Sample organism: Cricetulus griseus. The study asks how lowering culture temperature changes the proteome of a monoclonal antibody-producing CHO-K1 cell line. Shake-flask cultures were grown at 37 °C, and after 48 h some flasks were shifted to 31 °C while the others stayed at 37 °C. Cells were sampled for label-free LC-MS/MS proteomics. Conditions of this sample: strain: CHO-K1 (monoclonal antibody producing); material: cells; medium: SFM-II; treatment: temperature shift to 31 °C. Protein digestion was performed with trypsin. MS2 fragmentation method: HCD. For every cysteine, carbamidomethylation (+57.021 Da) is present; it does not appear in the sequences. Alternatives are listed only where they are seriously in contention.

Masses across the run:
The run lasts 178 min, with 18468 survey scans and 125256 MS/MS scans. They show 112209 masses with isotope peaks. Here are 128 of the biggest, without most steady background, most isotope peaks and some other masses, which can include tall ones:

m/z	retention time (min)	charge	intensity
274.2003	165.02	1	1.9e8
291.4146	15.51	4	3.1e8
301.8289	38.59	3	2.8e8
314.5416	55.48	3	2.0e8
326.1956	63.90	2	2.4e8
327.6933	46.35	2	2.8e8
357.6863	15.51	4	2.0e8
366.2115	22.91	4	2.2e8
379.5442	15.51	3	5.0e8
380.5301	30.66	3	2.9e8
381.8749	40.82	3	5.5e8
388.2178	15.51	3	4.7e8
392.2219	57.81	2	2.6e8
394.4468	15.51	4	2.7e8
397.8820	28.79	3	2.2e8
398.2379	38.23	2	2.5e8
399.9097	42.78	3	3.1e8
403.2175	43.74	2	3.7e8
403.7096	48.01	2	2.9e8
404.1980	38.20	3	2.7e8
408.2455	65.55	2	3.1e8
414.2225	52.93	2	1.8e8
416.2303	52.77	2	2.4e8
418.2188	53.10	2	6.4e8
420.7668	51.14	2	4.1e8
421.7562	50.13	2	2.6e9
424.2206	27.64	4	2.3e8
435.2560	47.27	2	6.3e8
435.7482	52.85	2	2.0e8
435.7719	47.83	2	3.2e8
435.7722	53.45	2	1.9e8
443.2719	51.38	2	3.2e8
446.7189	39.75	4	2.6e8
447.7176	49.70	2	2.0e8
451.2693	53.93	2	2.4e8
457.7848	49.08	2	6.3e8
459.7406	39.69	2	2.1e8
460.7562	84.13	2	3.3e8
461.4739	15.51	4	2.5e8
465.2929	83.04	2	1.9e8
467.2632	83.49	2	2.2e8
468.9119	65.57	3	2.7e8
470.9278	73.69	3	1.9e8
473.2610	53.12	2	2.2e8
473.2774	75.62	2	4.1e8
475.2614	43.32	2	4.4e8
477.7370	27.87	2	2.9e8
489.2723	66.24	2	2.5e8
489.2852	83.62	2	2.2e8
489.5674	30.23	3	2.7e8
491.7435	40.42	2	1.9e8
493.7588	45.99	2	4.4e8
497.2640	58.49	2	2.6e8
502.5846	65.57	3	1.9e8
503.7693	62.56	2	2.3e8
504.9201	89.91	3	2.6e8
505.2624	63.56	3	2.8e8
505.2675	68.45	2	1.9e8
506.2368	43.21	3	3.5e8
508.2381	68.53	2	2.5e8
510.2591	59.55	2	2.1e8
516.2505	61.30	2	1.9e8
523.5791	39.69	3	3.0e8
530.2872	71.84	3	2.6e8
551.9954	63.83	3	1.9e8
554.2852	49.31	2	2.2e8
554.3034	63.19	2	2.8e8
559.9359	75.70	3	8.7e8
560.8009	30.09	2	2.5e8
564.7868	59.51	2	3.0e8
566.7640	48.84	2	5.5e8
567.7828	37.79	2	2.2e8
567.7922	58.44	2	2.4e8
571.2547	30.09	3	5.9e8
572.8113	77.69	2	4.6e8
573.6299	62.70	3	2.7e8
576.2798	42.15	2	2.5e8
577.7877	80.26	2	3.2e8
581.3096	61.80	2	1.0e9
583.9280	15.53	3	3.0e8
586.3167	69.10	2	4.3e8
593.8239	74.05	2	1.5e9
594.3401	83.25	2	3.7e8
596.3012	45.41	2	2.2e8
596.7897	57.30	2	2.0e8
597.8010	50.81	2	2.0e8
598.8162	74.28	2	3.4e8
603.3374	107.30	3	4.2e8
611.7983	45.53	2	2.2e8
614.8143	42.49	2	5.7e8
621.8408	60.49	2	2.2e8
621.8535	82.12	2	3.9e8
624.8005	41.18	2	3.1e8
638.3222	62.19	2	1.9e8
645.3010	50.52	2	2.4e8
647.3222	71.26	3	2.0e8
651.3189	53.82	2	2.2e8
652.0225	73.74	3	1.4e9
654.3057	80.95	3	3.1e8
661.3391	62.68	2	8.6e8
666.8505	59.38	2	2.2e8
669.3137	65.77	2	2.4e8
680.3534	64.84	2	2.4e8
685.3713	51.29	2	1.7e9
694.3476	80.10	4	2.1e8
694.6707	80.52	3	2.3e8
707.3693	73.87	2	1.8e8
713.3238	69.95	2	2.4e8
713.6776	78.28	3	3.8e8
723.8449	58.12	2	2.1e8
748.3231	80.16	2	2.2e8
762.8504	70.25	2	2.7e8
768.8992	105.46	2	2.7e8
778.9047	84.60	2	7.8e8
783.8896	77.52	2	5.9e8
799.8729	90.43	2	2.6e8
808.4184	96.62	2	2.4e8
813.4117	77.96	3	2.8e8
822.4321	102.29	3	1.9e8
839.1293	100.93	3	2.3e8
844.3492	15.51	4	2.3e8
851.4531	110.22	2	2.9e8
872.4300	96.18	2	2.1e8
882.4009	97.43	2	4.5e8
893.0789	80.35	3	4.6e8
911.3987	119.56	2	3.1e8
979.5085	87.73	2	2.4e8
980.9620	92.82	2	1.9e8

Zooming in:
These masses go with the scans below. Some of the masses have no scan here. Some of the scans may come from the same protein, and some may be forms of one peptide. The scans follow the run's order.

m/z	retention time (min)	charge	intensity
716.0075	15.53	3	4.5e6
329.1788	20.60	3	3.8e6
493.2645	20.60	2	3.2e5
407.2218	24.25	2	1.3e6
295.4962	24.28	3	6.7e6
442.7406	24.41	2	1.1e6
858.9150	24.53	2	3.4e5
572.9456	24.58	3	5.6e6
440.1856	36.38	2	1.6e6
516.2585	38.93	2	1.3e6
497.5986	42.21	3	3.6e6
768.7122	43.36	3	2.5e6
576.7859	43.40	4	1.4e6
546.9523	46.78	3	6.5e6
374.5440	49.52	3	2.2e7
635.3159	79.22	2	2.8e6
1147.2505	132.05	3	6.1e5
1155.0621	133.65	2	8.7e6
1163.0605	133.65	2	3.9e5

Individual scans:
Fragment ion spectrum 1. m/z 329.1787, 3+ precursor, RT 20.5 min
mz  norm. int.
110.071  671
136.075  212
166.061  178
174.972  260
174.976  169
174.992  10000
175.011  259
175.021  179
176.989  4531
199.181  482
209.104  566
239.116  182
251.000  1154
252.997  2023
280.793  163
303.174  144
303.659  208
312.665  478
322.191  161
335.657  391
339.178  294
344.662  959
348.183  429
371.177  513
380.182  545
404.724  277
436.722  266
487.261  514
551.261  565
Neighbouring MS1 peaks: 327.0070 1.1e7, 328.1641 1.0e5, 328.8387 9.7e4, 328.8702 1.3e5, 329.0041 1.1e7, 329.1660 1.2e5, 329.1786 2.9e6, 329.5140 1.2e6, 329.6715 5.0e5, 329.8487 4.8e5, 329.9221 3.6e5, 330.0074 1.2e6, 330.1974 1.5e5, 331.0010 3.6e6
Interpretation: IIAHTQM[Oxidation]R
Match probability: 99%
Not ruled out: none close
From: Large ribosomal subunit protein uL3 (Rpl3, A0A8C2MUL9)
Marked peaks: 110.071 is H immonium; 199.181 is a2+; 312.665 is y5-CH4SO++; 335.657 is y5-H2O++; 344.662 is y5++; 348.183 is y6-CH4SO++; 371.177 is y6-H2O++; 380.182 is y6++; 404.724 is y7-CH4SO++; 436.722 is y7++; 487.261 is y4-CH4SO+; 551.261 is y4+

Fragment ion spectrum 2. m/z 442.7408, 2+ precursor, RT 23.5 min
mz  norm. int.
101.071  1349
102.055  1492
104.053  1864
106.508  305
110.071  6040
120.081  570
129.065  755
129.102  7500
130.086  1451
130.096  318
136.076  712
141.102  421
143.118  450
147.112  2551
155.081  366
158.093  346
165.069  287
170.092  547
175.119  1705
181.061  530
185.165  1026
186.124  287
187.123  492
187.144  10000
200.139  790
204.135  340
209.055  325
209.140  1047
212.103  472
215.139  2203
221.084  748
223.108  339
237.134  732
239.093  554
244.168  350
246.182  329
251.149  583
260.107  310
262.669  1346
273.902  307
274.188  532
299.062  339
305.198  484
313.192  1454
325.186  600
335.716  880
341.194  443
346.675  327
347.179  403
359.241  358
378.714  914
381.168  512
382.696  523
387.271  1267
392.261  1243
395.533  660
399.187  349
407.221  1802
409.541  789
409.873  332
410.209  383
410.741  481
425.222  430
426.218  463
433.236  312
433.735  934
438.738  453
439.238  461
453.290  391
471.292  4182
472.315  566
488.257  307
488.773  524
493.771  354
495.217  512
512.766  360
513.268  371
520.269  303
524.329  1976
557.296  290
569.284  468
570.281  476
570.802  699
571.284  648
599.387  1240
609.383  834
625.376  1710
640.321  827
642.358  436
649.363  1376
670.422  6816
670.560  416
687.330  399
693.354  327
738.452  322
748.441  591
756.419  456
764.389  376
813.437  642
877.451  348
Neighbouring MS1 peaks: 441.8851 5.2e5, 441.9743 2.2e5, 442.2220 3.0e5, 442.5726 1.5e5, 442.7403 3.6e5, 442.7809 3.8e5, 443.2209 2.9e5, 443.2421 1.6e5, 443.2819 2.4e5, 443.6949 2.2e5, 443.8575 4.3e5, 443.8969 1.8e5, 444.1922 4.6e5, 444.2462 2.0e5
Interpretation: AGMTHIVR
Match probability: 99%
Not ruled out: none close
From: Large ribosomal subunit protein uL3 (Rpl3, A0A8C2MUL9)
Marked peaks: 101.071 is a2+; 104.053 is M immonium; 110.071 is H immonium; 129.065 is b2+; 158.093 is y1-NH3+; 175.119 is y1+; 260.107 is b3+; 262.669 is y4++; 274.188 is y2+; 313.192 is y5++; 378.714 is y6++; 387.271 is y3+; 407.221 is y7++; 433.735 is prec-H2O++; 524.329 is y4+; 625.376 is y5+; 756.419 is y6+; 813.437 is y7+
Probable co-eluting peptide: TLAKPNIK, charge 2, m/z 442.78; its peaks: 147.112 is y1+; 215.139 is b2+; 471.292 is y4+; 599.387 is y5+; 670.422 is y6+; 738.452 is b7+

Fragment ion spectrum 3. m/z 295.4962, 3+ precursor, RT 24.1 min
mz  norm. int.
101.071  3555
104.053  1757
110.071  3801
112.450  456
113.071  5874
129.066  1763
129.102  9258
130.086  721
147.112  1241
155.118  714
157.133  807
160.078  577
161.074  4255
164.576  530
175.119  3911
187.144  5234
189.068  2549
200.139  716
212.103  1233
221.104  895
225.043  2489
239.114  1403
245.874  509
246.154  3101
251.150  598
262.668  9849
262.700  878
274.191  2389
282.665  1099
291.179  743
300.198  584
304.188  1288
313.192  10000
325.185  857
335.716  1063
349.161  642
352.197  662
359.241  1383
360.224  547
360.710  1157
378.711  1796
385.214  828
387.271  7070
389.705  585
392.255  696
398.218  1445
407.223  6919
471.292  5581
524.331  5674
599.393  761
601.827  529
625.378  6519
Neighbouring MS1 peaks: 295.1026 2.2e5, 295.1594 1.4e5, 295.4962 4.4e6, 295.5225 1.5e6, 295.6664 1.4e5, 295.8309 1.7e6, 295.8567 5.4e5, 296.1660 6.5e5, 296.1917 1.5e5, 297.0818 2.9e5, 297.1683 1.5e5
The same neutral mass as scan 2, in a different charge state. The peaks in common include scan 2's y2+, y3+, y4+, y4++, y5+, y5++, y6++ and y7++.
Interpretation: AGMTHIVR
Match probability: 99%
Not ruled out: none close
From: Large ribosomal subunit protein uL3 (Rpl3, A0A8C2MUL9)
Marked peaks: 101.071 is a2+; 104.053 is M immonium; 110.071 is H immonium; 129.066 is b2+; 161.074 is int(GM-CO); 175.119 is y1+; 189.068 is int(GM); 221.104 is int(TH-H2O); 239.114 is int(TH); 251.150 is int(HI); 262.668 is y4++; 274.191 is y2+; 304.188 is y5-H2O++; 313.192 is y5++; 352.197 is int(THI); 378.711 is y6++; 387.271 is y3+; 398.218 is y7-H2O++; 407.223 is y7++; 524.331 is y4+; 625.378 is y5+

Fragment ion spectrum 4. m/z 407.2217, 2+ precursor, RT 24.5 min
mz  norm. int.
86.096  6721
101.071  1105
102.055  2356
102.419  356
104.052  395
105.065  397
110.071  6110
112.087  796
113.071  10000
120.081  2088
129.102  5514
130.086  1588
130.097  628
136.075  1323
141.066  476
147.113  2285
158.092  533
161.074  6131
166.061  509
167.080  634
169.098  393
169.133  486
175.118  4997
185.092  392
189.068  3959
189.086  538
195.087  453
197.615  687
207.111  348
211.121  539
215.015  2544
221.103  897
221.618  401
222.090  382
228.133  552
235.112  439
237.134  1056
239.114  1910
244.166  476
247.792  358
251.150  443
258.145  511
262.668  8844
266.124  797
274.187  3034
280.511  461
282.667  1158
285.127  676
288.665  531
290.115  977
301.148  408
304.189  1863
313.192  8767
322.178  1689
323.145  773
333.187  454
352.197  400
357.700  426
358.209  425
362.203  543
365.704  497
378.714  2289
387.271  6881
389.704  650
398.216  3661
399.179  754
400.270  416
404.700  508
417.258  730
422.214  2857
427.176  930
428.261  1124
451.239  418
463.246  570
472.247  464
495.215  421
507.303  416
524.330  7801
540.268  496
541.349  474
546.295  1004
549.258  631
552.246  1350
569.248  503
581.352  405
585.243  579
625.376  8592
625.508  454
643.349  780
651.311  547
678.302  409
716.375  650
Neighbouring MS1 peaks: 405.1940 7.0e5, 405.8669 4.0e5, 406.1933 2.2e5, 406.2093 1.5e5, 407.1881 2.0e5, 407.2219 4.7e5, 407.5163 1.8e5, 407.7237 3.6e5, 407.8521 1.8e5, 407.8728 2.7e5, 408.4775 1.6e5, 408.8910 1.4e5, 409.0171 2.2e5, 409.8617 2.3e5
Compared with scan 3, this peptide measures about 71.04 Da lighter. The two peak together, so the shorter may have broken off the longer in the ion source. Shared peaks include scan 3's y1+, y2+, y3+, y4+, y4++, y5+, y5++ and y6++.
Interpretation: GMTHIVR
Match probability: 99%
Not ruled out: none close
From: Large ribosomal subunit protein uL3 (Rpl3, A0A8C2MUL9)
Marked peaks: 86.096 is L/I immonium; 104.052 is M immonium; 110.071 is H immonium; 112.087 is R-NH3 immonium; 158.092 is y1-NH3+; 161.074 is a2+; 175.118 is y1+; 189.068 is b2+; 211.121 is int(TH-CO); 221.103 is int(TH-H2O); 239.114 is int(TH); 251.150 is int(HI); 262.668 is y4++; 274.187 is y2+; 290.115 is b3+; 304.189 is y5-H2O++; 313.192 is y5++; 352.197 is int(THI); 378.714 is y6++; 387.271 is y3+; 398.216 is prec-H2O++; 399.179 is a4+; 427.176 is b4+; 507.303 is y4-NH3+; 524.330 is y4+; 625.376 is y5+

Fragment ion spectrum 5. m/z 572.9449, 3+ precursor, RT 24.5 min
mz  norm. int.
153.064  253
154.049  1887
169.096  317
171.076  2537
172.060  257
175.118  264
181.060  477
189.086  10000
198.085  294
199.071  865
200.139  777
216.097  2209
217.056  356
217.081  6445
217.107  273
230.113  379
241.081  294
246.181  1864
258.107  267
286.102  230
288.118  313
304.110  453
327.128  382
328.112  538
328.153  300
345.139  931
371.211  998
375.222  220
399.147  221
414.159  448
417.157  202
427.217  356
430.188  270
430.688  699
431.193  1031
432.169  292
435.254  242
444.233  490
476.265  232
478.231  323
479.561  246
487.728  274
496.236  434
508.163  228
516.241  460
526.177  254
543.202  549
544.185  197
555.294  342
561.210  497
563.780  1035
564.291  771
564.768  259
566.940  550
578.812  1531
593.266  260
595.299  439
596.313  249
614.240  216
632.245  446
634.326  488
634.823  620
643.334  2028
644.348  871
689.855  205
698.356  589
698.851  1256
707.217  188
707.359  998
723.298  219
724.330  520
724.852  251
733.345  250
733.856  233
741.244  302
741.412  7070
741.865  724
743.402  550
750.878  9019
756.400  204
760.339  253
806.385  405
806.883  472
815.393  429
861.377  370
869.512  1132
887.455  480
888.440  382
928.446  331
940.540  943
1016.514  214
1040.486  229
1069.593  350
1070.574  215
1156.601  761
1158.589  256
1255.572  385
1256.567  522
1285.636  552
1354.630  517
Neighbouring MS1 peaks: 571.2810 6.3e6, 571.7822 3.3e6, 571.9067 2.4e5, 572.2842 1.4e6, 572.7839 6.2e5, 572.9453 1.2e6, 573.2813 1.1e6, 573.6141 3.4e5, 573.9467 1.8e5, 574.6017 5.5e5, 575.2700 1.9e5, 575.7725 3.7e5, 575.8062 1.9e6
Interpretation: SESQESEAKPAPTEVK
Match probability: 99%
Not ruled out: none close
From: Neural cell adhesion molecule 1 (Ncam1, A0A9J7JFY5)
Marked peaks: 169.096 is int(PA); 189.086 is a2+; 198.085 is int(SQ-H2O); 199.071 is b2-H2O+; 200.139 is int(AK); 216.097 is int(SQ); 217.081 is b2+; 230.113 is int(QE-CO); 246.181 is y2+; 258.107 is int(QE); 286.102 is b3-H2O+; 288.118 is int(SEA); 304.110 is b3+; 327.128 is int(ESQ-H2O); 345.139 is int(ESQ); 371.211 is y7++; 375.222 is y3+; 414.159 is b4-H2O+; 417.157 is int(ESEA); 427.217 is int(PTEV); 432.169 is b4+; 435.254 is y8++; 476.265 is y4+; 496.236 is int(PAPTE); 543.202 is b5-H2O+; 544.185 is b5-NH3+; 561.210 is b5+; 566.940 is prec-H2O+++; 578.812 is y11++; 634.326 is y12-H2O++; 634.823 is y12-NH3++; 643.334 is y12++; 698.356 is y13-H2O++; 698.851 is y13-NH3++; 707.359 is y13++; 741.412 is y7+; 741.865 is y14-H2O++; 750.878 is y14++; 806.385 is y15-H2O++; 806.883 is y15-NH3++; 815.393 is y15++; 869.512 is y8+; 940.540 is y9+; 1069.593 is y10+; 1156.601 is y11+

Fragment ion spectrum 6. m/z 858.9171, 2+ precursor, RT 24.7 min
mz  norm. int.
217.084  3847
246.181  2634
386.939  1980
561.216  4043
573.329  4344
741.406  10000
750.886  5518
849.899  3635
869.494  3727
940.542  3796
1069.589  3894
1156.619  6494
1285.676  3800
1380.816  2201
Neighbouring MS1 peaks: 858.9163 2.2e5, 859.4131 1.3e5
The same neutral mass as scan 5, in a different charge state and at about the same time. Recurring here: that scan's b5+, y2+, y7+, y8+, y9+, y10+, y11+ and y14++.
Interpretation: SESQESEAKPAPTEVK
Match probability: 99%
Not ruled out: none close
From: Neural cell adhesion molecule 1 (Ncam1, A0A9J7JFY5)
Marked peaks: 217.084 is b2+; 246.181 is y2+; 561.216 is b5+; 573.329 is y5+; 741.406 is y7+; 750.886 is y14++; 849.899 is prec-H2O++; 869.494 is y8+; 940.542 is y9+; 1069.589 is y10+; 1156.619 is y11+; 1285.676 is y12+

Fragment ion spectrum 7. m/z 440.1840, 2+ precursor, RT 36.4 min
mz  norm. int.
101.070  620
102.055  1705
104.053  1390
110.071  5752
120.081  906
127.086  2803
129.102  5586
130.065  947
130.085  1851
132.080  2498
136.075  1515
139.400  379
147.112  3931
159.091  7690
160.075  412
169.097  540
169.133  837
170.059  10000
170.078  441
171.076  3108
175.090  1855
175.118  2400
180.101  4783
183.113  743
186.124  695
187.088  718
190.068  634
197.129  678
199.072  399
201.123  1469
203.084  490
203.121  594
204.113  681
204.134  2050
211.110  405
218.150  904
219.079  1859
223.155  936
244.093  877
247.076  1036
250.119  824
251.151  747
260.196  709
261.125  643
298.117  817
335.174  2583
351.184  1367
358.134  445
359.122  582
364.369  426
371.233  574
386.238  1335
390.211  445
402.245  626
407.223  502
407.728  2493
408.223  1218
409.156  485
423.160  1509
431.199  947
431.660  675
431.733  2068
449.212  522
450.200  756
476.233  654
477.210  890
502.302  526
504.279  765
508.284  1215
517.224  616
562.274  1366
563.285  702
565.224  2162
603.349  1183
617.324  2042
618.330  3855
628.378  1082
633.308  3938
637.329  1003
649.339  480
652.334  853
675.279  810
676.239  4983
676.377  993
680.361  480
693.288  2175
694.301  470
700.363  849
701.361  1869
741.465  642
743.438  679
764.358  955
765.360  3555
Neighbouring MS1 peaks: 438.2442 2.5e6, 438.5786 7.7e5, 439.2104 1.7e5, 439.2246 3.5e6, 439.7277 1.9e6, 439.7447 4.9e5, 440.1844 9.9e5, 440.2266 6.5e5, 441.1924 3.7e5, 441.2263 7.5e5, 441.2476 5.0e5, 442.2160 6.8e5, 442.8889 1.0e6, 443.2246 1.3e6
Interpretation: WQDDMGK
Match probability: 99%
Not ruled out: none close
From: Large ribosomal subunit protein uL3 (Rpl3, A0A8C2MUL9)
Marked peaks: 101.070 is Q immonium; 104.053 is M immonium; 129.102 is y1-H2O+; 130.085 is y1-NH3+; 147.112 is y1+; 159.091 is W immonium; 186.124 is y2-H2O+; 204.134 is y2+; 298.117 is b2-NH3+; 335.174 is y3+; 450.200 is y4+; 565.224 is y5+; 675.279 is y6-H2O+; 676.239 is b5+; 693.288 is y6+

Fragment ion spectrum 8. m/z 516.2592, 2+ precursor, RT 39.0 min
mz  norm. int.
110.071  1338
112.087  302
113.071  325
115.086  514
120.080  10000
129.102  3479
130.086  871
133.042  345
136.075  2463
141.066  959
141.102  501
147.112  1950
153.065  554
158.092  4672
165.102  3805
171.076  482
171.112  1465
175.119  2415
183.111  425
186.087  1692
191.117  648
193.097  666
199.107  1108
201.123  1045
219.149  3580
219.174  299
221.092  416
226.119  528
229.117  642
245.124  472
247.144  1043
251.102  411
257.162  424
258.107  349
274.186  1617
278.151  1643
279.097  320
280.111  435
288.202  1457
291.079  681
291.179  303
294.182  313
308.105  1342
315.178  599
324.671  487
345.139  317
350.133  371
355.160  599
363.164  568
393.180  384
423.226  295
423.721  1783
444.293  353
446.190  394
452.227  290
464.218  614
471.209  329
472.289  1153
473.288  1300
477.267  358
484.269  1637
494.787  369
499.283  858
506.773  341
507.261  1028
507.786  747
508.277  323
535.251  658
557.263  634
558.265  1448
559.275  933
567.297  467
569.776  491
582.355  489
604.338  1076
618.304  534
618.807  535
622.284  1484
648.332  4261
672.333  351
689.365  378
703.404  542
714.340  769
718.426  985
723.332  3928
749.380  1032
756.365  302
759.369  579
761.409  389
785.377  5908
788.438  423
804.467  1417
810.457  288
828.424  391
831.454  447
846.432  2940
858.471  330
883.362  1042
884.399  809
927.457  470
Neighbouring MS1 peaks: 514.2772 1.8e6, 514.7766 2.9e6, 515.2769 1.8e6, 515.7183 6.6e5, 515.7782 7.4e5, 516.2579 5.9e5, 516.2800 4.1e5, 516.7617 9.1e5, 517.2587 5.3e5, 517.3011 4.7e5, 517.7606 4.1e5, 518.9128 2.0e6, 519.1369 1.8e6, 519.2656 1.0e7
Interpretation: NAPTPQEFK
Match probability: 99%
Not ruled out: none close
From: Neural cell adhesion molecule 1 (Ncam1, A0A9J7JFY5)
Marked peaks: 120.080 is F immonium; 129.102 is y1-H2O+; 130.086 is y1-NH3+; 147.112 is y1+; 158.092 is a2+; 186.087 is b2+; 294.182 is y2+; 324.671 is y5++; 355.160 is int(PQE); 423.226 is y3+; 423.721 is y7++; 464.218 is b5-NH3+; 648.332 is y5+; 749.380 is y6+; 828.424 is y7-H2O+; 846.432 is y7+

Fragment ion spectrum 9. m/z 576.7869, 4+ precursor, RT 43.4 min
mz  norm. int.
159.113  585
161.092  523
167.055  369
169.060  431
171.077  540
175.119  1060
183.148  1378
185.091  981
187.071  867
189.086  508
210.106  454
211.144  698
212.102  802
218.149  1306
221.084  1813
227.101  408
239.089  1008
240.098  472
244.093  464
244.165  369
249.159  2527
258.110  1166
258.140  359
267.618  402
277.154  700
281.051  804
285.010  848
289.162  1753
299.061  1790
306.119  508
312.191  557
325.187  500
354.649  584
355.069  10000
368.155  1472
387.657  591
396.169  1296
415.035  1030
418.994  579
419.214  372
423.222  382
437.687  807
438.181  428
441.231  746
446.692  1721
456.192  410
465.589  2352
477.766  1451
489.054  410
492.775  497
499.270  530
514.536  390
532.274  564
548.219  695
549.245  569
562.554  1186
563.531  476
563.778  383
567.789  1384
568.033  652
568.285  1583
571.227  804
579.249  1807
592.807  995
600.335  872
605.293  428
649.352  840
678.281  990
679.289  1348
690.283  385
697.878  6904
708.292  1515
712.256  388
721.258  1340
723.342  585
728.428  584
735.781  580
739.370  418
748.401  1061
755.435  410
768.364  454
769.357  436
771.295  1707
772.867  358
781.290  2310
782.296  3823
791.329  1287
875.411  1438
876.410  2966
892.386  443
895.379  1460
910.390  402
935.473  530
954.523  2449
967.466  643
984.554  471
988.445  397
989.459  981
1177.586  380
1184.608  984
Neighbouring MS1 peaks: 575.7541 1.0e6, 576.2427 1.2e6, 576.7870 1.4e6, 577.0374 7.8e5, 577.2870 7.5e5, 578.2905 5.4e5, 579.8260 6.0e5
Interpretation: HTEPNETTPLTEPEKGPVEAK
Match probability: 99%
Not ruled out: none close
From: Neural cell adhesion molecule 1 (Ncam1, A0A9J7JFY5)
Marked peaks: 218.149 is y2+; 312.191 is int(TPL); 354.649 is b6++; 368.155 is b3+; 396.169 is b7-H2O++; 441.231 is int(PLTE); 446.692 is b8-H2O++; 465.589 is y13+++; 477.766 is y9++; 499.270 is y14+++; 579.249 is b5+; 592.807 is y11++; 600.335 is y6+; 649.352 is y12++; 690.283 is b6-H2O+; 697.878 is y13++; 708.292 is b6+; 728.428 is y7+; 748.401 is y14++; 791.329 is b7-H2O+; 892.386 is b8-H2O+; 910.390 is b8+; 954.523 is y9+; 1184.608 is y11+

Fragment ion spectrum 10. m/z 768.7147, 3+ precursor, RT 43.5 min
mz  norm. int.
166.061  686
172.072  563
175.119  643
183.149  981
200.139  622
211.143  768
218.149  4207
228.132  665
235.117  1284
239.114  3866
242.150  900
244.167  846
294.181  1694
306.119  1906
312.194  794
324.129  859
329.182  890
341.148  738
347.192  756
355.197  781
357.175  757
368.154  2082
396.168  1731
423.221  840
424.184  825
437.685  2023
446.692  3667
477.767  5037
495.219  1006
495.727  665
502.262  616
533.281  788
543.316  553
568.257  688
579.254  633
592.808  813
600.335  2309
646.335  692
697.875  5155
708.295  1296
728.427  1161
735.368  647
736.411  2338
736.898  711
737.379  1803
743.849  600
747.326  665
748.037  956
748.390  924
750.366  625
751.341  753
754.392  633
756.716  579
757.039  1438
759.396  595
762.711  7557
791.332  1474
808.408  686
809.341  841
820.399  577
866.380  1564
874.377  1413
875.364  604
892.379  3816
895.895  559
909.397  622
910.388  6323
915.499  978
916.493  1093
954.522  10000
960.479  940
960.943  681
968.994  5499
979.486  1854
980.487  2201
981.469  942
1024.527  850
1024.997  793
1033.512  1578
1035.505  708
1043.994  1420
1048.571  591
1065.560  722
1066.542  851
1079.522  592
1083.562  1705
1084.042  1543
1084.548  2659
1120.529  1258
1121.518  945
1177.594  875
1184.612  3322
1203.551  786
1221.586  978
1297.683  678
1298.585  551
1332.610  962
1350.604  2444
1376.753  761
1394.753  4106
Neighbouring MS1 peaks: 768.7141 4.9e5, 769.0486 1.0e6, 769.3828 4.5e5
The same neutral mass as scan 9, in a different charge state and at about the same time. Recurring here: scan 9's y6+, y7+, y9+, y9++, y11+, y11++, y13++ and y14++.
Interpretation: HTEPNETTPLTEPEKGPVEAK
Match probability: 99%
Not ruled out: none close
From: Neural cell adhesion molecule 1 (Ncam1, A0A9J7JFY5)
Marked peaks: 183.149 is int(PL-CO); 200.139 is y2-H2O+; 211.143 is int(PL); 218.149 is y2+; 239.114 is b2+; 294.181 is int(TPL-H2O); 312.194 is int(TPL); 329.182 is y3-H2O+; 347.192 is y3+; 355.197 is int(PEK); 368.154 is b3+; 396.168 is b7-H2O++; 446.692 is b8-H2O++; 477.767 is y9++; 495.219 is b9-H2O++; 533.281 is y10-H2O++; 543.316 is y5+; 579.254 is b5+; 592.808 is y11++; 600.335 is y6+; 646.335 is y18+++; 697.875 is y13++; 708.295 is b6+; 728.427 is y7+; 748.390 is y14++; 762.711 is prec-H2O+++; 791.332 is b7-H2O+; 809.341 is b7+; 892.379 is b8-H2O+; 910.388 is b8+; 954.522 is y9+; 960.479 is y18-NH3++; 968.994 is y18++; 979.486 is b18++; 1024.527 is y19-H2O++; 1024.997 is y19-NH3++; 1033.512 is y19++; 1043.994 is b19++; 1065.560 is y10-H2O+; 1066.542 is y10-NH3+; 1079.522 is b20++; 1083.562 is y10+; 1084.042 is y20++; 1084.548 is y20++ iso1; 1120.529 is b10+; 1184.612 is y11+; 1203.551 is b11-H2O+; 1221.586 is b11+; 1297.683 is y12+; 1332.610 is b12-H2O+; 1350.604 is b12+; 1376.753 is y13-H2O+; 1394.753 is y13+

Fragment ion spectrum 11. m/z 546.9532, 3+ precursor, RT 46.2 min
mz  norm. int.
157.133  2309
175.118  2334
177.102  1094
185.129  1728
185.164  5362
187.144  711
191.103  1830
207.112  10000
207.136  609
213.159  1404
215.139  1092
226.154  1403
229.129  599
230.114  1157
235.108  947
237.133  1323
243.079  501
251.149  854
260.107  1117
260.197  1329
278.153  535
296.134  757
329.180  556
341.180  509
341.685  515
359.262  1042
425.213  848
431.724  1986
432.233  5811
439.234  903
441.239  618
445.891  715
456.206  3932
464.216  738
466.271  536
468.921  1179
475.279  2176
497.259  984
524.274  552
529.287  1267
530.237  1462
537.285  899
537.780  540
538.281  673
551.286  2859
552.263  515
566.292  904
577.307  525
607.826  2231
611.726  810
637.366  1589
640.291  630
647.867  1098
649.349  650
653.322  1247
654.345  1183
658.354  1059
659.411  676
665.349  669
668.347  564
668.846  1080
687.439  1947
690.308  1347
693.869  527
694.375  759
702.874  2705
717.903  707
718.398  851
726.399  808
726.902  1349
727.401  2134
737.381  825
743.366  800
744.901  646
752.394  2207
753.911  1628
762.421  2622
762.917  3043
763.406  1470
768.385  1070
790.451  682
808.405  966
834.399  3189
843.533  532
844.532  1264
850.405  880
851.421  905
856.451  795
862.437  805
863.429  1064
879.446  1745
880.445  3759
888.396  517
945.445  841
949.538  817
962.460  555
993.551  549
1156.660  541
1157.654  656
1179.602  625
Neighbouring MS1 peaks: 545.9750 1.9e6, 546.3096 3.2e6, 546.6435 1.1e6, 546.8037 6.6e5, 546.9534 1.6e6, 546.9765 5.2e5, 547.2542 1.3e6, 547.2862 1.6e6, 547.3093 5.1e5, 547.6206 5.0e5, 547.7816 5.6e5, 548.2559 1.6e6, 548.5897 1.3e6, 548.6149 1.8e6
Interpretation: SFPKDDPSKPVHLTA
Match probability: 99%
Not ruled out: none close
From: Large ribosomal subunit protein uL3 (Rpl3, A0A8C2MUL9)
Marked peaks: 191.103 is y2+; 207.112 is a2+; 235.108 is b2+; 441.239 is y4+; 466.271 is y9-H2O++; 468.921 is y13+++; 475.279 is y9++; 524.274 is y10-NH3++; 637.366 is y6+; 654.345 is y12++; 668.347 is b12++; 690.308 is b6+; 693.869 is y13-H2O++; 694.375 is y13-NH3++; 702.874 is y13++; 949.538 is y9+; 1179.602 is y11+

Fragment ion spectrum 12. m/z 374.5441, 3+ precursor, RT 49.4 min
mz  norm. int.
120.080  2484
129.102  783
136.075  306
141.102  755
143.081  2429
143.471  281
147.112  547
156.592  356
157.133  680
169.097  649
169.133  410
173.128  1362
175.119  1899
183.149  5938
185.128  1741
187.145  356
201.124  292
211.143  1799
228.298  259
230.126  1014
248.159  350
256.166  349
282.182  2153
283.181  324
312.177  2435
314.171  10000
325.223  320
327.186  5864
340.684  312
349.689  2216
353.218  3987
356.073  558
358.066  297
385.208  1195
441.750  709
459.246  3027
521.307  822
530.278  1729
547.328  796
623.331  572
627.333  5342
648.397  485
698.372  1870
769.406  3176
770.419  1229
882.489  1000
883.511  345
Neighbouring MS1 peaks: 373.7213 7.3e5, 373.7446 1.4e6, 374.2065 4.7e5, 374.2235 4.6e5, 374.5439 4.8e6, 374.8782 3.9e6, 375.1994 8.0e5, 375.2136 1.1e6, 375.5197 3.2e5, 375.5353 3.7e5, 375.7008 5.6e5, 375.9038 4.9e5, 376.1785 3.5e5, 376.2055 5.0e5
Interpretation: AAPLPGPTAAGAK
Match probability: 60%
Not ruled out: none close
From: G patch domain-containing protein 2 isoform X11 (Gpatch2, A0A9J7JJV2), if the peptide is right
Marked peaks: 129.102 is y1-H2O+; 143.081 is b2+; 147.112 is y1+; 201.124 is y2-NH3+; 327.186 is y11+++; 353.218 is b4+; 385.208 is y9++; 441.750 is y10++; 769.406 is y9+; 882.489 is y10+

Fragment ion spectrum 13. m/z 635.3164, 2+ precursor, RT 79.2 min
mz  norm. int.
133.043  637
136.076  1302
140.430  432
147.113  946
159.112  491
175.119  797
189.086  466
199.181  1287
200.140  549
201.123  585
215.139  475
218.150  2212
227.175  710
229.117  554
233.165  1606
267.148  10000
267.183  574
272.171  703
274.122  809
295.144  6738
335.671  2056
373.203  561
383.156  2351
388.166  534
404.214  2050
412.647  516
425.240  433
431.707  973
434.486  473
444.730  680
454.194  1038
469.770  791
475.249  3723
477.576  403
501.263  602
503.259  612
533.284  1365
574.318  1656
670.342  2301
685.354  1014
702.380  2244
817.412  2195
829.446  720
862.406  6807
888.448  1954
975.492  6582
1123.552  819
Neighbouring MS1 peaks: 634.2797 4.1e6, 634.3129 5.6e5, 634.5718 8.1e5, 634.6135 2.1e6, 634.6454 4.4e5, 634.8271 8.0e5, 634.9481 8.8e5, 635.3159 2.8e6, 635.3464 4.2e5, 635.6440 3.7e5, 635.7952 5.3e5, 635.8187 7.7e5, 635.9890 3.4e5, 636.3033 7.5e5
Interpretation: FFLCQVAGEAK
Match probability: 99%
Not ruled out: none close
From: Neural cell adhesion molecule 1 (Ncam1, A0A9J7JFY5)
Marked peaks: 133.043 is C(cam) immonium; 147.113 is y1+; 200.140 is y2-H2O+; 201.123 is y2-NH3+; 218.150 is y2+; 267.148 is a2+; 274.122 is int(LC); 295.144 is b2+; 388.166 is int(CQV); 404.214 is y4+; 431.707 is y8++; 475.249 is y5+; 574.318 is y6+; 685.354 is y7-NH3+; 702.380 is y7+; 862.406 is y8+; 975.492 is y9+

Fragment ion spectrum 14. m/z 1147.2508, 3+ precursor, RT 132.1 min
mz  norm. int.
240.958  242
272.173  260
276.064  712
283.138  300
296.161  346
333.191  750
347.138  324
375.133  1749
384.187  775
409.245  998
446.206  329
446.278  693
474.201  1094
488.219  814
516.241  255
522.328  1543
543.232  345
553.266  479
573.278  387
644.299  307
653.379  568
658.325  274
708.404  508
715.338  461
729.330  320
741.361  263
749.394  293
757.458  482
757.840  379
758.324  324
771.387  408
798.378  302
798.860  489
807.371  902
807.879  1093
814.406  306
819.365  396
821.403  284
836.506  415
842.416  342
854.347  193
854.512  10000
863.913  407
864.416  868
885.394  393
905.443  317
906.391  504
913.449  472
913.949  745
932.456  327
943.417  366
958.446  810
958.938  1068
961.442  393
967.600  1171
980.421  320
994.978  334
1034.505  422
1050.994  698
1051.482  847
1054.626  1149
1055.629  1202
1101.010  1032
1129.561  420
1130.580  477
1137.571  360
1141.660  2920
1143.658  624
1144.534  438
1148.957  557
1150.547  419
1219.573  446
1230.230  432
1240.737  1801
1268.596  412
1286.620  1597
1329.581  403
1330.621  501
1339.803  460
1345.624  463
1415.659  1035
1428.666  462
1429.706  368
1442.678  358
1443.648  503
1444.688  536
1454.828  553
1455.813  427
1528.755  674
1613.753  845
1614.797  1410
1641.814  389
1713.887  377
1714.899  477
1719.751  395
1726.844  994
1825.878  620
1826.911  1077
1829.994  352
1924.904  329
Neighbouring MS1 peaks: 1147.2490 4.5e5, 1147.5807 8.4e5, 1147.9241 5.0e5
Interpretation: NAPTPQEFKEGEDAVIVCDVVSSLPPTIIWK
Match probability: 99%
Not ruled out: none close
From: Neural cell adhesion molecule 1 (Ncam1, A0A9J7JFY5)
Marked peaks: 276.064 is int(CD); 283.138 is b3+; 296.161 is int(PTP); 333.191 is y2+; 375.133 is int(VCD); 384.187 is b4+; 409.245 is int(LPPT); 446.278 is y3+; 474.201 is int(VCDV); 488.219 is int(IVCD); 522.328 is int(PPTII); 708.404 is int(PPTIIW); 757.458 is y6+; 757.840 is b14++; 798.378 is b15-H2O++; 798.860 is b15-NH3++; 807.371 is b15++; 807.879 is b15++ iso1; 836.506 is y7-H2O+; 854.512 is y7+; 863.913 is b16++; 885.394 is b8+; 913.449 is b17++; 913.949 is b17++ iso1; 967.600 is y8+; 1050.994 is b19++; 1054.626 is y9+; 1055.629 is y9+ iso1; 1141.660 is y10+; 1240.737 is y11+; 1339.803 is y12+; 1443.648 is b13+; 1454.828 is y13+; 1613.753 is b15+; 1726.844 is b16+; 1825.878 is b17+

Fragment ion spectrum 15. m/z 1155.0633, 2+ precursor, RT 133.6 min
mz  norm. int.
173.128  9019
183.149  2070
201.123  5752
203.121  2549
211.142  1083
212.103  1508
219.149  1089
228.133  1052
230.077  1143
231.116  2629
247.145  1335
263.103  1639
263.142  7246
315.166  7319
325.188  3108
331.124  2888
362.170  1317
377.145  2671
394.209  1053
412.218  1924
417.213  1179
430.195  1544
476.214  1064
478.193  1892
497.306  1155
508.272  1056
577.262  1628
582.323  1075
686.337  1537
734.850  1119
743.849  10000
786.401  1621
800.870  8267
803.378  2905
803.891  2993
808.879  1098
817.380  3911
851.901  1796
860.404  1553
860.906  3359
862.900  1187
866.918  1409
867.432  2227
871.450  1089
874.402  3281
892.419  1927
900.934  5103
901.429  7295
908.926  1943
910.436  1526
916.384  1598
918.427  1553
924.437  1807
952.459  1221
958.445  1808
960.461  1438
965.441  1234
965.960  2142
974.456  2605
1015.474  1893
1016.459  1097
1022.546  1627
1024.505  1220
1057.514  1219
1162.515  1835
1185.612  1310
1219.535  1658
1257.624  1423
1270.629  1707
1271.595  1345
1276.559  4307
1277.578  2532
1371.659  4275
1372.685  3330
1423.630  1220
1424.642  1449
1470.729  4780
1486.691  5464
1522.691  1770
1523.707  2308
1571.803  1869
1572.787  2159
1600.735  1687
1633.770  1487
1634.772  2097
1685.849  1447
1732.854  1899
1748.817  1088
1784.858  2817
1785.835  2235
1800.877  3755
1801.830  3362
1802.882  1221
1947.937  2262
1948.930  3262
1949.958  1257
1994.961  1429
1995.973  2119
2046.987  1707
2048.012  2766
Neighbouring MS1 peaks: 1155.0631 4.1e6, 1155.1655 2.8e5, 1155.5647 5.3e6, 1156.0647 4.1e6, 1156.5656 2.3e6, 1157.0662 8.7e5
Interpretation: SINPLGGFVHYGEVTNDFVML
Match probability: 99%
Not ruled out: none close
From: Large ribosomal subunit protein uL3 (Rpl3, A0A8C2MUL9)
Marked peaks: 173.128 is a2+; 201.123 is b2+; 228.133 is int(LGG); 263.142 is y2+; 315.166 is b3+; 325.188 is int(INP); 331.124 is int(TND); 362.170 is int(DFV); 377.145 is int(NDF); 394.209 is b4-H2O+; 412.218 is b4+; 430.195 is int(VTND); 476.214 is int(NDFV); 478.193 is int(TNDF); 508.272 is b5-NH3+; 582.323 is b6+; 686.337 is b13++; 786.401 is b8+; 892.419 is b17-NH3++; 900.934 is b17++; 901.429 is b17++ iso1; 965.960 is b18-NH3++; 974.456 is b18++; 1015.474 is b19-NH3++; 1022.546 is b10+; 1185.612 is b11+; 1371.659 is b13+; 1424.642 is y12+; 1470.729 is b14+; 1523.707 is y13+; 1571.803 is b15+; 1685.849 is b16+; 1784.858 is y16+; 1800.877 is b17+; 1947.937 is b18+; 1948.930 is b18+ iso1; 1994.961 is y18+; 1995.973 is y18+ iso1; 2046.987 is b19+

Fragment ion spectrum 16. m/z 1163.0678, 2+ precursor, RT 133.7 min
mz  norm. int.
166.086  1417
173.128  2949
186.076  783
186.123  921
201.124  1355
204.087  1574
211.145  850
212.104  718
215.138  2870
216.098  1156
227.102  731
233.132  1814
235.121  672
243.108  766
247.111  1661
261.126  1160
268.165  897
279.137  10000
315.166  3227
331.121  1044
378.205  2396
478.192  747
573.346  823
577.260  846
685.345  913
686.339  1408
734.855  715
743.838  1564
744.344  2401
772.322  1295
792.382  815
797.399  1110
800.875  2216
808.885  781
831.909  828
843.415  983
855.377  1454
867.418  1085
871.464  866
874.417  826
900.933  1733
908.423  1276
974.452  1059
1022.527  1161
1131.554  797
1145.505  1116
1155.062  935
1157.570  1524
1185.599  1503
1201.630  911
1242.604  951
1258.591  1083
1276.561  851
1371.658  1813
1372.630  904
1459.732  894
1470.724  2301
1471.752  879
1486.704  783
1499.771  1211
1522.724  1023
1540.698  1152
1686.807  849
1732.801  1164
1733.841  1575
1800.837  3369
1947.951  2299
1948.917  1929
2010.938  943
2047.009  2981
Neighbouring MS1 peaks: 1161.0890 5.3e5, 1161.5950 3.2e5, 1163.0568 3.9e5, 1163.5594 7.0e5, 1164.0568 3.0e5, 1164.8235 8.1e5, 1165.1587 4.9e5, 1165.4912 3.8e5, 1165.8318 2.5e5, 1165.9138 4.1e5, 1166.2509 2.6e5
Compared with scan 15, this peptide measures about 16.01 Da heavier. The peaks in common include that scan's b11+, b13+, b13++, b14+, b17++, b18+, b18++ and b19+. Moved by the same mass: that scan's y18+ to 2010.938.
Interpretation: SINPLGGFVHYGEVTNDFVM[Oxidation]L
Match probability: 99%
Not ruled out: none close
From: Large ribosomal subunit protein uL3 (Rpl3, A0A8C2MUL9)
Marked peaks: 173.128 is a2+; 201.124 is b2+; 211.145 is int(PL); 212.104 is int(NP); 215.138 is y2-CH4SO+; 216.098 is int(TN); 247.111 is int(VM[Oxidation]); 261.126 is y2-H2O+; 268.165 is int(PLG); 279.137 is y2+; 315.166 is b3+; 331.121 is int(TND); 378.205 is y3+; 478.192 is int(TNDF); 686.339 is b13++; 843.415 is b16++; 855.377 is y7+; 900.933 is b17++; 974.452 is b18++; 1022.527 is b10+; 1185.599 is b11+; 1242.604 is b12+; 1371.658 is b13+; 1470.724 is b14+; 1686.807 is y14+; 1800.837 is b17+; 1947.951 is b18+; 2010.938 is y18+; 2047.009 is b19+

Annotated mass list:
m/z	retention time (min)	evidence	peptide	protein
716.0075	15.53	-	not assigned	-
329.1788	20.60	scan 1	IIAHTQM[Oxidation]R	Rpl3
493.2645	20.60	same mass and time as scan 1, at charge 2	IIAHTQM[Oxidation]R	Rpl3
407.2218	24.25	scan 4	GMTHIVR	Rpl3
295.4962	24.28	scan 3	AGMTHIVR	Rpl3
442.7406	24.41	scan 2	AGMTHIVR	Rpl3
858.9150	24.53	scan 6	SESQESEAKPAPTEVK	Ncam1
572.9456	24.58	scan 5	SESQESEAKPAPTEVK	Ncam1
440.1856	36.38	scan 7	WQDDMGK	Rpl3
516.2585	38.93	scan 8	NAPTPQEFK	Ncam1
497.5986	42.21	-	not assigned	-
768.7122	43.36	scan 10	HTEPNETTPLTEPEKGPVEAK	Ncam1
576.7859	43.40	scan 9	HTEPNETTPLTEPEKGPVEAK	Ncam1
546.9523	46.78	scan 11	SFPKDDPSKPVHLTA	Rpl3
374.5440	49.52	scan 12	AAPLPGPTAAGAK (uncertain)	Gpatch2, if the peptide is right
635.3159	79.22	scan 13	FFLCQVAGEAK	Ncam1
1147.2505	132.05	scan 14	NAPTPQEFKEGEDAVIVCDVVSSLPPTIIWK	Ncam1
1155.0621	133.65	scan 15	SINPLGGFVHYGEVTNDFVML	Rpl3
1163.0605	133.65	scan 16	SINPLGGFVHYGEVTNDFVM[Oxidation]L	Rpl3

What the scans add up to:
- Scans 1, 2, 3, 4, 7, 11, 15 and 16: 6 peptides of Large ribosomal subunit protein uL3 (Rpl3, A0A8C2MUL9). These scans cover residues 32-46, 52-59, 138-144, 163-170 and 314-334 of its 404 residues.
- Scans 5, 6, 8, 9, 10, 13 and 14: 5 peptides of Neural cell adhesion molecule 1 (Ncam1, A0A9J7JFY5). These scans cover residues 38-48, 122-152 and 798-834 of its 850 residues.